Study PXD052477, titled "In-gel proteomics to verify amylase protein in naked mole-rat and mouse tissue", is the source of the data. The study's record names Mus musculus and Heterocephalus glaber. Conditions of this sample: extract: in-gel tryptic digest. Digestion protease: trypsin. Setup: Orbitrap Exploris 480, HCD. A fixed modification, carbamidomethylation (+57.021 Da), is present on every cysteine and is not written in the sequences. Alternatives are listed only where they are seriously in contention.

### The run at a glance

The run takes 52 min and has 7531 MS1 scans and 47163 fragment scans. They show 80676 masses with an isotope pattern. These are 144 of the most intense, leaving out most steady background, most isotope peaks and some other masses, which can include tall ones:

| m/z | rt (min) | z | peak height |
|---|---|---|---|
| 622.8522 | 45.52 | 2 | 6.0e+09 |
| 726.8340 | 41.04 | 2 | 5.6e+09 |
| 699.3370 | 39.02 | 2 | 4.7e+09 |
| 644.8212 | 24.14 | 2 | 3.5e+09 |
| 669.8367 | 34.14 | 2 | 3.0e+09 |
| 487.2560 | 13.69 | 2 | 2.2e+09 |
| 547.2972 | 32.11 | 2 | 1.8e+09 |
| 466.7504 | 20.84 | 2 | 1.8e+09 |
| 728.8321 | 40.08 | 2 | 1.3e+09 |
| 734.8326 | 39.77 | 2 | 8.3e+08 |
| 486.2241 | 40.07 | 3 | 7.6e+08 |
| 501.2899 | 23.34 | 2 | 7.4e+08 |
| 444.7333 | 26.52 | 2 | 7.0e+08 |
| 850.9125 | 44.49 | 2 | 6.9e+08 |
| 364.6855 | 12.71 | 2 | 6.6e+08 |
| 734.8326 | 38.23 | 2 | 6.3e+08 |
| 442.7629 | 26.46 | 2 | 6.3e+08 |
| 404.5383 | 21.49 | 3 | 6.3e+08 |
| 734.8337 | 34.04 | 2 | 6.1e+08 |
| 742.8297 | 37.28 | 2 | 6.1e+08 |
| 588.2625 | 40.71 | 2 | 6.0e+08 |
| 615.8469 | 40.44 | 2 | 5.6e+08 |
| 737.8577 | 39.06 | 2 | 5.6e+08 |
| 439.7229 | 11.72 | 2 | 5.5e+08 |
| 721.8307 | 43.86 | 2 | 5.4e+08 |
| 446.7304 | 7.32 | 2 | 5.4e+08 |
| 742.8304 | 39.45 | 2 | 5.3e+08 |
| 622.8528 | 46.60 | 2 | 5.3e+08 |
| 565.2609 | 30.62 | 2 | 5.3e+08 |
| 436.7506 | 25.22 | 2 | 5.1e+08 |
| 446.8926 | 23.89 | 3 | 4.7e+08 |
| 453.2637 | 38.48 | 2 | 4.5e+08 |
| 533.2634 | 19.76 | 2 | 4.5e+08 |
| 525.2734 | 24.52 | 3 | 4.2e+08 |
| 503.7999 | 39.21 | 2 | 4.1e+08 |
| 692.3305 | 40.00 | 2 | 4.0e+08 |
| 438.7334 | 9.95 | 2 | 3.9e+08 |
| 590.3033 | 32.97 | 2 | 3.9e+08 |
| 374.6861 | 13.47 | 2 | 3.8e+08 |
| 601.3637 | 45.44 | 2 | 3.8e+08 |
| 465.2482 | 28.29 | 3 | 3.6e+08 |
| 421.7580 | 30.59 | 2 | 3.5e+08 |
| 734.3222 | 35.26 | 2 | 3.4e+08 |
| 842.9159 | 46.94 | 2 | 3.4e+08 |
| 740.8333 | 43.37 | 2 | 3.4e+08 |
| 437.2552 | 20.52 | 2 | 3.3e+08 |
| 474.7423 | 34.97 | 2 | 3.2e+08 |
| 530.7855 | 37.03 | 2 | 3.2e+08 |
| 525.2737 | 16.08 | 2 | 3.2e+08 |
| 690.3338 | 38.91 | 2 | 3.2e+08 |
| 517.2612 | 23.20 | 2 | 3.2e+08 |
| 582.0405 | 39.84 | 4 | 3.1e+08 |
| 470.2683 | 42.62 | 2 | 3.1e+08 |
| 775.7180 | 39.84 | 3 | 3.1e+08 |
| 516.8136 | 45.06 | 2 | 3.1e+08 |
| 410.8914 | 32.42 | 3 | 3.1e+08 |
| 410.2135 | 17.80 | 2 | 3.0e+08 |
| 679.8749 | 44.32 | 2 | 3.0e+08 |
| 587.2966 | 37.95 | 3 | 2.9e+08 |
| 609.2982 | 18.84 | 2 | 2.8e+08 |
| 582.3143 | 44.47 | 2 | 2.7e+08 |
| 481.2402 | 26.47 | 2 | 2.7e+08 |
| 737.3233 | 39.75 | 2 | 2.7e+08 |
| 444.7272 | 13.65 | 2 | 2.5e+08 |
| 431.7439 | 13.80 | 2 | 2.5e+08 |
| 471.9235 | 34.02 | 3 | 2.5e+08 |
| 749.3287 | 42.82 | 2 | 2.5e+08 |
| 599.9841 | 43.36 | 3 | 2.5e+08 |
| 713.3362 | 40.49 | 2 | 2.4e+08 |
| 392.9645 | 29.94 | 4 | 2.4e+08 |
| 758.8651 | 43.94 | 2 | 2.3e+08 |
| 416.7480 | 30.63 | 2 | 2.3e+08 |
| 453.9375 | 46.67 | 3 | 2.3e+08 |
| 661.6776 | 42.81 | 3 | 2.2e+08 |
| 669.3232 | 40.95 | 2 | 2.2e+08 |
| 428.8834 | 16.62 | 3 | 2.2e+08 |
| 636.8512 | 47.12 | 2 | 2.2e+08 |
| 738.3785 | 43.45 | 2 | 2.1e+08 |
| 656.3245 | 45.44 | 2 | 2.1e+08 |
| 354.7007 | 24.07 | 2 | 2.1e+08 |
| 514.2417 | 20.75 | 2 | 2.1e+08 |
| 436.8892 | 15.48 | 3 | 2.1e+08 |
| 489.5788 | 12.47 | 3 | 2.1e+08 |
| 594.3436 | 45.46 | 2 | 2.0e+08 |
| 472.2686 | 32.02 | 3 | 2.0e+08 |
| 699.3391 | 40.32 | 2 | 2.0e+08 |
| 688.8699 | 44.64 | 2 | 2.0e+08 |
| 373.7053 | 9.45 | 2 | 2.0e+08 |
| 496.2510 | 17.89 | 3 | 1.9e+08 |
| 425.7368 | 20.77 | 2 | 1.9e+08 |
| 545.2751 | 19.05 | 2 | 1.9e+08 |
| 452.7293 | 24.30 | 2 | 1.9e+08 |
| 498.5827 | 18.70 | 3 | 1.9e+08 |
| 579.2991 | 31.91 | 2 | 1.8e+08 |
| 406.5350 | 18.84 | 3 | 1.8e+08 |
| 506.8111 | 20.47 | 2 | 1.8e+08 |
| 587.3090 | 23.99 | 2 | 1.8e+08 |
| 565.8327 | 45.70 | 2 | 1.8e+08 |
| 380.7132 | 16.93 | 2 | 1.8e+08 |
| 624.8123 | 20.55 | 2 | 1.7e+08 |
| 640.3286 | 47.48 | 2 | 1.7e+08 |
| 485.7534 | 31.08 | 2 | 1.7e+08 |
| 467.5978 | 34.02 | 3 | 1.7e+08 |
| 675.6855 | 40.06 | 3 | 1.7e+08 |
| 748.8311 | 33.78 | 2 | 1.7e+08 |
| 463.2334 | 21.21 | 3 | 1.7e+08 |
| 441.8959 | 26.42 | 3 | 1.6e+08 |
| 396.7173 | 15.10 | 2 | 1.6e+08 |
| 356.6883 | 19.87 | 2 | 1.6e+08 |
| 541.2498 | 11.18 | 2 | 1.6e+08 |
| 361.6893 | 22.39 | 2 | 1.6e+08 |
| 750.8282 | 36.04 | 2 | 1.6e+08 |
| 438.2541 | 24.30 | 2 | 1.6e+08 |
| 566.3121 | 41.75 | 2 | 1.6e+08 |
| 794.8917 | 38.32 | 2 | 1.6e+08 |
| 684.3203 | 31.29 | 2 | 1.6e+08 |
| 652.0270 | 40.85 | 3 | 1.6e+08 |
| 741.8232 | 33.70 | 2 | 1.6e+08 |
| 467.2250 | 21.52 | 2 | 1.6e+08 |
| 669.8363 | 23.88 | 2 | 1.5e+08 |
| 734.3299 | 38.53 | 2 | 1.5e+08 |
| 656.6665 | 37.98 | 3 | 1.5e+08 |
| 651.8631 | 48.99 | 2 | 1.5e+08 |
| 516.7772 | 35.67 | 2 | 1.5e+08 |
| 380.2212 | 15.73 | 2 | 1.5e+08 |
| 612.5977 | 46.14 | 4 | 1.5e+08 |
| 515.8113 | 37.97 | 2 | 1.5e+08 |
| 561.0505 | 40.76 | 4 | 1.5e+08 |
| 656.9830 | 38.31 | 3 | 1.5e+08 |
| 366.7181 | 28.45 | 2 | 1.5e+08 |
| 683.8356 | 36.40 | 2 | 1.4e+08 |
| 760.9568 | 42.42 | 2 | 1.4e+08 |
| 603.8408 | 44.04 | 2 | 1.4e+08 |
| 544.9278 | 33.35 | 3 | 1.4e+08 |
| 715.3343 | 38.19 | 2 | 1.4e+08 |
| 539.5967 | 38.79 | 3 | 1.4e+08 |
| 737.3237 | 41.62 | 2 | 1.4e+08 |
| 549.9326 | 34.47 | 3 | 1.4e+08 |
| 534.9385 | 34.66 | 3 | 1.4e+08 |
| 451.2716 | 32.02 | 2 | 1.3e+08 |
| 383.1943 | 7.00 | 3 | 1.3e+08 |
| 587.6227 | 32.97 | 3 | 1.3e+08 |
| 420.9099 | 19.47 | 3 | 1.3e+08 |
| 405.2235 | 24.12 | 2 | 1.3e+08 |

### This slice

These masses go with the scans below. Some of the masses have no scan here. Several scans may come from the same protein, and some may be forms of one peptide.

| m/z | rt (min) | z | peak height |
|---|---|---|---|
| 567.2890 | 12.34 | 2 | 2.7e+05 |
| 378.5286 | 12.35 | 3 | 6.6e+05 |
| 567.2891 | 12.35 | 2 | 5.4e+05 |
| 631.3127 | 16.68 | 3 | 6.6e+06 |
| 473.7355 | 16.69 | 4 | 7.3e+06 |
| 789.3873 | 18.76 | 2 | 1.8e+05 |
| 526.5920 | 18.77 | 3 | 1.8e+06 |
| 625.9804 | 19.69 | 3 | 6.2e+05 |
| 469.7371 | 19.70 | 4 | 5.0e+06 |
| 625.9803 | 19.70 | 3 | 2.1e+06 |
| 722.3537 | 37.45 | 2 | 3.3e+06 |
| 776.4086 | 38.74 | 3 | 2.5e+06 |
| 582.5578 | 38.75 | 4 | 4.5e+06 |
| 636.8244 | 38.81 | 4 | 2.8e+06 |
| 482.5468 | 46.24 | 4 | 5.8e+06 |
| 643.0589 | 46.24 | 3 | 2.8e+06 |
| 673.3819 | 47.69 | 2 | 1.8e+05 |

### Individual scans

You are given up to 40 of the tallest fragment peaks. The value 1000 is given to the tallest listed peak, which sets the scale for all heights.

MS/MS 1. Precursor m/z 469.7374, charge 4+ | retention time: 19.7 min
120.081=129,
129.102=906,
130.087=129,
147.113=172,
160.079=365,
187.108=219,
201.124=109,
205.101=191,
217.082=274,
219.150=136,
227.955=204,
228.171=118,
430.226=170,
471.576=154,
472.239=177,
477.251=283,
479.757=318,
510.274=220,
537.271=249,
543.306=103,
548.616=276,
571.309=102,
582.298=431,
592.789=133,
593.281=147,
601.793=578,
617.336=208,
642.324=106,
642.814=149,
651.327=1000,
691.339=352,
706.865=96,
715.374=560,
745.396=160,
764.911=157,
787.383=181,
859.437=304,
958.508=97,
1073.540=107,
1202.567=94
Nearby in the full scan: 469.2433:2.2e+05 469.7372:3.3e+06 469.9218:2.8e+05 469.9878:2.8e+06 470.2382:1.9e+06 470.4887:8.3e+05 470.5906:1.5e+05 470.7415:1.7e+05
Fragment annotation: y1 at 147.113; y5 at 617.336; y6 at 745.396; y7 at 859.437; y7(2+) at 430.226; y8 at 958.508; y8(2+) at 479.757; y9 at 1073.540; y9(2+) at 537.271; y10 at 1202.567; y10(2+) at 601.793; y11(2+) at 651.327; y12(2+) at 715.374; y12(3+) at 477.251; y13(2+) at 764.911; y13(3+) at 510.274; y14(3+) at 548.616; y15(3+) at 582.298; y1-H2O at 129.102; y1-NH3 at 130.087; y10-H2O(2+) at 592.789; y10-NH3(2+) at 593.281; y11-H2O(2+) at 642.324; y11-NH3(2+) at 642.814; y12-NH3(2+) at 706.865; a2 at 205.101; internal TD at 217.082; internal VK at 228.171; internal KVED at 472.239
ID: MTDVKVEDVNQQRGEK (prob. 99%)
From: Microsomal triglyceride transfer protein large subunit (MTTP, G5AP62, Heterocephalus glaber)

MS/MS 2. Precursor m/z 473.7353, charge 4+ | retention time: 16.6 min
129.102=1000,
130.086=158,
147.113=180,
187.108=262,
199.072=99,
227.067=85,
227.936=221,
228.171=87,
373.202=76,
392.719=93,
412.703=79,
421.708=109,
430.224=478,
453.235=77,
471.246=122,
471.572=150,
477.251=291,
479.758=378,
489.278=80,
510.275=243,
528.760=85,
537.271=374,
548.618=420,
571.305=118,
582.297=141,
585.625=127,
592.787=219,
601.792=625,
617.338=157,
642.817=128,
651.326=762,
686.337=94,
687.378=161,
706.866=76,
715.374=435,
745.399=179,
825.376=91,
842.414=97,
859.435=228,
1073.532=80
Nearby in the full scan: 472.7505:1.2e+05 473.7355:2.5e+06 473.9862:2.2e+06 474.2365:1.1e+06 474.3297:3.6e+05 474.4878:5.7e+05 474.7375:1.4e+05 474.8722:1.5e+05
Relative to scan 1, the neutral mass is about 15.99 Da heavier. The peaks in common include scan 1's y9(2+), y10(2+), y11(2+), y12(2+), y12(3+), y13(3+), y14(3+) and y15(3+).
Fragment annotation: y1 at 147.113; y4 at 489.278; y5 at 617.338; y6 at 745.399; y6(2+) at 373.202; y7 at 859.435; y7(2+) at 430.224; y8(2+) at 479.758; y9 at 1073.532; y9(2+) at 537.271; y10(2+) at 601.792; y11(2+) at 651.326; y12(2+) at 715.374; y12(3+) at 477.251; y13(3+) at 510.275; y14(3+) at 548.618; y15(3+) at 582.297; y1-H2O at 129.102; y1-NH3 at 130.086; y7-NH3 at 842.414; y7-NH3(2+) at 421.708; y8-NH3(2+) at 471.246; y9-NH3(2+) at 528.760; y10-H2O(2+) at 592.787; y11-NH3(2+) at 642.817; y12-NH3(2+) at 706.866; internal VK at 228.171
ID: M[Oxidation]TDVKVEDVNQQRGEK (prob. 99%)
From: Microsomal triglyceride transfer protein large subunit (MTTP, G5AP62, Heterocephalus glaber)

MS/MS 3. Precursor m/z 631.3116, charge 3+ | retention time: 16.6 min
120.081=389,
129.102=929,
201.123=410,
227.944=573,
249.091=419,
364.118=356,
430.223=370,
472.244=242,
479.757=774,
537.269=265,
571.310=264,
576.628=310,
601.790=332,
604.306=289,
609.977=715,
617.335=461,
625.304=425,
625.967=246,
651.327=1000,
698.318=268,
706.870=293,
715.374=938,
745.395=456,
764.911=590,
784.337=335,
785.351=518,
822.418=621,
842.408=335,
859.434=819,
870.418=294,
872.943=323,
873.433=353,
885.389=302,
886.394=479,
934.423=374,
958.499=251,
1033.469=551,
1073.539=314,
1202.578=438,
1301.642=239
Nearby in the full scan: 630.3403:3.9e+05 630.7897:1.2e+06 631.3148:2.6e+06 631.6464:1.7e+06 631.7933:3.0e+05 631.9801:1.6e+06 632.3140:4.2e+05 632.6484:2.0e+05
The same neutral mass as scan 2, at another charge and at about the same time. Recurring here: scan 2's y7, y7(2+), y8(2+), y9, y9(2+), y10(2+), y11(2+) and y12(2+).
Fragment annotation: y5 at 617.335; y6 at 745.395; y7 at 859.434; y7(2+) at 430.223; y8 at 958.499; y8(2+) at 479.757; y9 at 1073.539; y9(2+) at 537.269; y10 at 1202.578; y10(2+) at 601.790; y11 at 1301.642; y11(2+) at 651.327; y12(2+) at 715.374; y13(2+) at 764.911; y14(2+) at 822.418; y15(2+) at 872.943; b2 at 249.091; b3 at 364.118; b8 at 934.423; y1-H2O at 129.102; y4-NH3 at 472.244; y7-NH3 at 842.408; y12-NH3(2+) at 706.870; b8-CH4SO at 870.418; p-CH4SO(3+) at 609.977; p-H2O(3+) at 625.304
ID: M[Oxidation]TDVKVEDVNQQRGEK (prob. 99%)
From: Microsomal triglyceride transfer protein large subunit (MTTP, G5AP62, Heterocephalus glaber)

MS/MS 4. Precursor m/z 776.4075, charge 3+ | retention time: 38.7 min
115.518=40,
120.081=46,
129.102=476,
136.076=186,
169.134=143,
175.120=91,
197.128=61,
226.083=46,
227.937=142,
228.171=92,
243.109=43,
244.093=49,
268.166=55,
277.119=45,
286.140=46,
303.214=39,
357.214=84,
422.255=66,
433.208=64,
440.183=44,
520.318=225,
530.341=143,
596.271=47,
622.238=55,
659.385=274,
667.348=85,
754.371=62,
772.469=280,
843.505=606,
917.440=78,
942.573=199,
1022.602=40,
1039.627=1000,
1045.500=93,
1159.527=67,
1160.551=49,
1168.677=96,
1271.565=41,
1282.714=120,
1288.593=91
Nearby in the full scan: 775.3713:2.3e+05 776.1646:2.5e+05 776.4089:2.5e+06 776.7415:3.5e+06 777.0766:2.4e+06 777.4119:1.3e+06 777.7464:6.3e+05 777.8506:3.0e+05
Fragment annotation: y1 at 175.120; y2 at 303.214; y4 at 530.341; y5 at 659.385; y6 at 772.469; y7 at 843.505; y7(2+) at 422.255; y8 at 942.573; y9 at 1039.627; y9(2+) at 520.318; y10 at 1168.677; y11 at 1282.714; b2 at 228.171; b3 at 357.214; b5 at 667.348; b6 at 754.371; b7 at 917.440; b8 at 1045.500; b10 at 1288.593; y9-NH3 at 1022.602; b10-NH3 at 1271.565; internal PV-CO at 169.134; internal PV at 197.128; internal NE-H2O at 226.083; internal QN at 243.109; internal NE at 244.093; internal PVA at 268.166; internal EF at 277.119; internal EFY at 440.183; imm. F at 120.081; imm. Y at 136.076
ID: VKEFYSYQNEPVAIENLKR (prob. 98%)
From: Microsomal triglyceride transfer protein large subunit (MTTP, G5AP62, Heterocephalus glaber)

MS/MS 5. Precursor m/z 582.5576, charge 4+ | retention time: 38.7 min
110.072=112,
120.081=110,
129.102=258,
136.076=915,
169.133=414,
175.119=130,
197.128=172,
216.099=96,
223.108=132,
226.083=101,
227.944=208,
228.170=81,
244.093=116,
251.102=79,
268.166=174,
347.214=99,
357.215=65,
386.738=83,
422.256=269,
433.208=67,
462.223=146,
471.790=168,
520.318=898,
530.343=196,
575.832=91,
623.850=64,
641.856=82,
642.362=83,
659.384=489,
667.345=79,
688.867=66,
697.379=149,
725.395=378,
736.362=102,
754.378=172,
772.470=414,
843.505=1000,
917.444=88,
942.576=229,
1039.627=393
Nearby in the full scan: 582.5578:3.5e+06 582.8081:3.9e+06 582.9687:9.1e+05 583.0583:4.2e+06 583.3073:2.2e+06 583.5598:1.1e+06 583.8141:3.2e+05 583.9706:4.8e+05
Same neutral mass as scan 4, at another charge and at about the same time. Recurring here: that scan's y4, y5, y6, y7, y7(2+), y8, y9 and y9(2+).
Fragment annotation: y1 at 175.119; y4 at 530.343; y5 at 659.384; y6 at 772.470; y6(2+) at 386.738; y7 at 843.505; y7(2+) at 422.256; y8 at 942.576; y8(2+) at 471.790; y9 at 1039.627; y9(2+) at 520.318; y9(3+) at 347.214; y11(2+) at 641.856; b2 at 228.170; b3 at 357.215; b5 at 667.345; b6 at 754.378; b7 at 917.444; y5-NH3 at 642.362; y10-H2O(2+) at 575.832; y12-NH3(2+) at 697.379; b6-H2O at 736.362; internal PV-CO at 169.133; internal PV at 197.128; internal NE-CO at 216.099; internal YS-CO at 223.108; internal NE-H2O at 226.083; internal NE at 244.093; internal YS at 251.102; internal PVA at 268.166; imm. F at 120.081; imm. Y at 136.076
ID: VKEFYSYQNEPVAIENLKR (prob. 99%)
From: Microsomal triglyceride transfer protein large subunit (MTTP, G5AP62, Heterocephalus glaber)

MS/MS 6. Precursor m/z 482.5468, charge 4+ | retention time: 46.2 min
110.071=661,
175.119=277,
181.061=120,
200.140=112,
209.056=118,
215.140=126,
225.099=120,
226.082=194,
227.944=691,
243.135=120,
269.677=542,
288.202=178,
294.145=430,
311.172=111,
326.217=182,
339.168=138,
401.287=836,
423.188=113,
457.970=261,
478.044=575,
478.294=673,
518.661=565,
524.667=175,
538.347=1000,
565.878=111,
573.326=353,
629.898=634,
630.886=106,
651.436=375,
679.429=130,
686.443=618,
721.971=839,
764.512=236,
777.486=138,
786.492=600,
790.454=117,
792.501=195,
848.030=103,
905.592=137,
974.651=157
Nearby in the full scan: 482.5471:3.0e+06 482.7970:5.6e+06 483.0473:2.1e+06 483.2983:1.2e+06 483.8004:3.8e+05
Fragment annotation: y1 at 175.119; y2 at 288.202; y3 at 401.287; y4 at 538.347; y4(2+) at 269.677; y5 at 651.436; y5(2+) at 326.217; y6 at 764.512; y8 at 974.651; y9(2+) at 565.878; y11(2+) at 686.443; y11(3+) at 457.970; y12(2+) at 721.971; y13(2+) at 786.492; y13(3+) at 524.667; y13-H2O(2+) at 777.486; b2-H2O at 225.099; b2-NH3 at 226.082; b3-NH3 at 339.168; b10-H2O(2+) at 573.326; p-H2O(4+) at 478.044; p-NH3(4+) at 478.294; internal LE-CO at 215.140; internal LE at 243.135; imm. H at 110.071
ID: QNLEALQRPILLHLIR (prob. 99%)
From: Microsomal triglyceride transfer protein large subunit (MTTP, G5AP62, Heterocephalus glaber)

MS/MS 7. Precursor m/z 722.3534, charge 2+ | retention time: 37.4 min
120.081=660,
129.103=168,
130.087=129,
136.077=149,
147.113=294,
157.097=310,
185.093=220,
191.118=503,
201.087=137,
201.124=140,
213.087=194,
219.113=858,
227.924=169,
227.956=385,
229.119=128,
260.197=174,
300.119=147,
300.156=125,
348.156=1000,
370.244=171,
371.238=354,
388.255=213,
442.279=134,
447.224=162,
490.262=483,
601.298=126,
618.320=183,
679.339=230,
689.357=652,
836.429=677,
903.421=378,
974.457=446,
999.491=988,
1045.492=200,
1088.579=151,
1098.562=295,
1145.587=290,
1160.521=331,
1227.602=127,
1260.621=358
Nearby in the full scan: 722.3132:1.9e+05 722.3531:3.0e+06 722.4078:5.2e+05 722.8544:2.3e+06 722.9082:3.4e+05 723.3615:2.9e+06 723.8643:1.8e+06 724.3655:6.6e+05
Fragment annotation: y1 at 147.113; y2 at 260.197; y3 at 388.255; b2 at 185.093; b3 at 300.119; y1-H2O at 129.103; y1-NH3 at 130.087; y3-H2O at 370.244; a2 at 157.097
ID: SPDGDDDQLIQIK (prob. 90%)
From: Microsomal triglyceride transfer protein large subunit (MTTP, G5AP62, Heterocephalus glaber)

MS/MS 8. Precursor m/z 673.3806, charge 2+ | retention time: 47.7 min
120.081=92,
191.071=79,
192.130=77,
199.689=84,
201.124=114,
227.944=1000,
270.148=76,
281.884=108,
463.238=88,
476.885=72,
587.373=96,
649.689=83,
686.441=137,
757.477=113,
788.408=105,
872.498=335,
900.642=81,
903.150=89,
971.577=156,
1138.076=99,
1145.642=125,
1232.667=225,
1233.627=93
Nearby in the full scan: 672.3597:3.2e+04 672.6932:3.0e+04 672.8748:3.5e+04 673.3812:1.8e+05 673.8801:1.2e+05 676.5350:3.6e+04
Fragment annotation: y4 at 587.373; y5 at 686.441; y6 at 757.477; y7 at 872.498; y8 at 971.577; y10 at 1145.642; y11 at 1232.667; b2 at 201.124; b3-H2O at 270.148
ID: ISSSVDAVLLWR (prob. 99%)
From: Microsomal triglyceride transfer protein large subunit (MTTP, G5AP62, Heterocephalus glaber)

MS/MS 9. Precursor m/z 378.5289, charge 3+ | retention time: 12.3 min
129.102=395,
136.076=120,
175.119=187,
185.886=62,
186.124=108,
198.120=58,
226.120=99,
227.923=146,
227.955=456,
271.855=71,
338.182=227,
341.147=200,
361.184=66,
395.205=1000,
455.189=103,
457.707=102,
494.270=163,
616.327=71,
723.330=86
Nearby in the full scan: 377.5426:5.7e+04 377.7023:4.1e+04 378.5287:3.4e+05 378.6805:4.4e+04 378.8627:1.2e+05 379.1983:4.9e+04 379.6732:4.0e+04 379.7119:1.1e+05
Fragment annotation: y1 at 175.119; y2 at 338.182; y3 at 395.205; y4 at 494.270; b2 at 186.124; b7-H2O(2+) at 361.184; internal PQ at 226.120; internal PQD at 341.147; internal PQDN at 455.189; imm. Y at 136.076
ID: GKPQDNVGYR (prob. 99%)
From: Microsomal triglyceride transfer protein large subunit (MTTP, G5AP62, Heterocephalus glaber)

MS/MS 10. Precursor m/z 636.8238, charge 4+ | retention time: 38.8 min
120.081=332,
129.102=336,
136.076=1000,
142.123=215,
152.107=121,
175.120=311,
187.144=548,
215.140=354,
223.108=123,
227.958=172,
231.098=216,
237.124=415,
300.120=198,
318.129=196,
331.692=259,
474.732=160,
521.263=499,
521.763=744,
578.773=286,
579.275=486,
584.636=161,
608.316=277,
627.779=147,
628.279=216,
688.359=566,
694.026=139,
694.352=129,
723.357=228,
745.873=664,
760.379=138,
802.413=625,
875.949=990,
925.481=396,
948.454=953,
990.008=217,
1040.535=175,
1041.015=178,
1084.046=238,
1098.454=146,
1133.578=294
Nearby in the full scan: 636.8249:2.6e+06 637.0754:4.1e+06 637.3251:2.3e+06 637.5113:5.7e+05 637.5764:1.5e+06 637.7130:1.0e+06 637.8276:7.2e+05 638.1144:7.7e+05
Fragment annotation: y1 at 175.120; y5 at 608.316; y8 at 948.454; y8(2+) at 474.732; y10 at 1133.578; y13(2+) at 688.359; y14(2+) at 745.873; y15(2+) at 802.413; y16(2+) at 875.949; y17(2+) at 925.481; y18(2+) at 990.008; y19(2+) at 1040.535; y19(3+) at 694.026; y20(2+) at 1084.046; b2 at 215.140; a2 at 187.144; internal TE at 231.098; internal STE-H2O at 300.120; internal STE at 318.129; imm. F at 120.081; imm. Y at 136.076
ID: LTYSTEVFLDGGKGKPQDNVGYR (prob. 99%)
From: Microsomal triglyceride transfer protein large subunit (MTTP, G5AP62, Heterocephalus glaber)

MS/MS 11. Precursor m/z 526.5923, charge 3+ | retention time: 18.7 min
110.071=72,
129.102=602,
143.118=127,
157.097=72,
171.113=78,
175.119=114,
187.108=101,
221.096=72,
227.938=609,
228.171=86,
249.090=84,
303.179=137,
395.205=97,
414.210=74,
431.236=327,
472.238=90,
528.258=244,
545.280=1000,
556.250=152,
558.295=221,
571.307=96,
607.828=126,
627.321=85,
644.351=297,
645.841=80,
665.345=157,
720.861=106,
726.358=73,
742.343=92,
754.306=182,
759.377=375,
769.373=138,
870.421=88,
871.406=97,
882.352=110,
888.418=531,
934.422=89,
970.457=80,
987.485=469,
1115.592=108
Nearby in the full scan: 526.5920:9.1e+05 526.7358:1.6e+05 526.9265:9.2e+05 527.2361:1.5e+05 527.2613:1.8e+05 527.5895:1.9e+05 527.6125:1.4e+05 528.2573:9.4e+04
Against scan 2, this peptide measures about 314.16 Da lighter. Moved by the same mass: that scan's y4 to 175.119 (y1 here), y5 to 303.179 (y2 here), y6 to 431.236 (y3 here), y7 to 545.280 (y4 here), y9 to 759.377 (y6 here).
Fragment annotation: y1 at 175.119; y2 at 303.179; y3 at 431.236; y4 at 545.280; y5 at 644.351; y6 at 759.377; y7 at 888.418; y8 at 987.485; y9 at 1115.592; y9(2+) at 558.295; y10(2+) at 607.828; y11(2+) at 665.345; b2 at 249.090; b8 at 934.422; y3-NH3 at 414.210; y4-NH3 at 528.258; y5-NH3 at 627.321; y6-NH3 at 742.343; y8-NH3 at 970.457; b8-CH4SO at 870.421; a2 at 221.096; internal VK at 228.171; internal KVED at 472.238
ID: M[Oxidation]TDVKVEDVNQQR (prob. 99%)
From: Microsomal triglyceride transfer protein large subunit (MTTP, G5AP62, Heterocephalus glaber)

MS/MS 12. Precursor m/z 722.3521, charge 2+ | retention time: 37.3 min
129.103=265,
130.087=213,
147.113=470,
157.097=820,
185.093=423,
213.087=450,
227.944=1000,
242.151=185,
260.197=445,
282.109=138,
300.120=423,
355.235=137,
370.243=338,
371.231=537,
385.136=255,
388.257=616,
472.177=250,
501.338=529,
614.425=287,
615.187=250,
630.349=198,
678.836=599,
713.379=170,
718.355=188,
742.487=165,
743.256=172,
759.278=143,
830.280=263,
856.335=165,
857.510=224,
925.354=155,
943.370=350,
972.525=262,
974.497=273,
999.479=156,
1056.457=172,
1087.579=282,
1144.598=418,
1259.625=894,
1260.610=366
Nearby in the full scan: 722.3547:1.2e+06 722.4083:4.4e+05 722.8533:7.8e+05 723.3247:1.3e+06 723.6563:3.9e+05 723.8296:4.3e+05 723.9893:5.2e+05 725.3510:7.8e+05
The same precursor as scan 7 and at about the same time. Shared peaks include that scan's b2, b3, y1, y2 and y3.
Fragment annotation: y1 at 147.113; y2 at 260.197; y3 at 388.257; y4 at 501.338; y5 at 614.425; y6 at 742.487; y7 at 857.510; y8 at 972.525; y9 at 1087.579; y10 at 1144.598; y11 at 1259.625; y12(2+) at 678.836; b2 at 185.093; b3 at 300.120; b8 at 830.280; b9 at 943.370; b10 at 1056.457; y1-H2O at 129.103; y1-NH3 at 130.087; y3-H2O at 370.243; y3-NH3 at 371.231; b3-H2O at 282.109; b9-H2O at 925.354; a2 at 157.097; internal PD at 213.087; internal QL at 242.151; internal QLI at 355.235; internal PDGD at 385.136; internal PDGDDD at 615.187
ID: SPDGDDDQLIQIK (prob. 99%)
From: Microsomal triglyceride transfer protein large subunit (MTTP, G5AP62, Heterocephalus glaber)

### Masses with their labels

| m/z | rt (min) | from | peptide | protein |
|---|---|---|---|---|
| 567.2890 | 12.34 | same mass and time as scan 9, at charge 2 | GKPQDNVGYR | MTTP |
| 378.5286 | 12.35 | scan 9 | GKPQDNVGYR | MTTP |
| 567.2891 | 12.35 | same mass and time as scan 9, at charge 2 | GKPQDNVGYR | MTTP |
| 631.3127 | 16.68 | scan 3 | M[Oxidation]TDVKVEDVNQQRGEK | MTTP |
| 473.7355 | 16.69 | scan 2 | M[Oxidation]TDVKVEDVNQQRGEK | MTTP |
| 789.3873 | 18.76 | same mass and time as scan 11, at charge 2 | M[Oxidation]TDVKVEDVNQQR | MTTP |
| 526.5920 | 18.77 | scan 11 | M[Oxidation]TDVKVEDVNQQR | MTTP |
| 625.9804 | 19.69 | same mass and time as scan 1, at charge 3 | MTDVKVEDVNQQRGEK | MTTP |
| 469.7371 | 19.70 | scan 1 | MTDVKVEDVNQQRGEK | MTTP |
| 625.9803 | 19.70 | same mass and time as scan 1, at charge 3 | MTDVKVEDVNQQRGEK | MTTP |
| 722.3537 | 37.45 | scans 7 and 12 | SPDGDDDQLIQIK | MTTP |
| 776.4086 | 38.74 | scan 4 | VKEFYSYQNEPVAIENLKR | MTTP |
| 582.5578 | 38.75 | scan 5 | VKEFYSYQNEPVAIENLKR | MTTP |
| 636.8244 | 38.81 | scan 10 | LTYSTEVFLDGGKGKPQDNVGYR | MTTP |
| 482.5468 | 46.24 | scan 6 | QNLEALQRPILLHLIR | MTTP |
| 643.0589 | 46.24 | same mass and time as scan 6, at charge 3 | QNLEALQRPILLHLIR | MTTP |
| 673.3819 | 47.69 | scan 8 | ISSSVDAVLLWR | MTTP |

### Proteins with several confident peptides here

- Scans 1, 2, 3, 4, 5, 6, 7, 8, 9, 10, 11 and 12: 8 peptides of Microsomal triglyceride transfer protein large subunit (MTTP, G5AP62, Heterocephalus glaber). These scans cover residues 36-99, 114-129 and 132-150 of its 894 residues.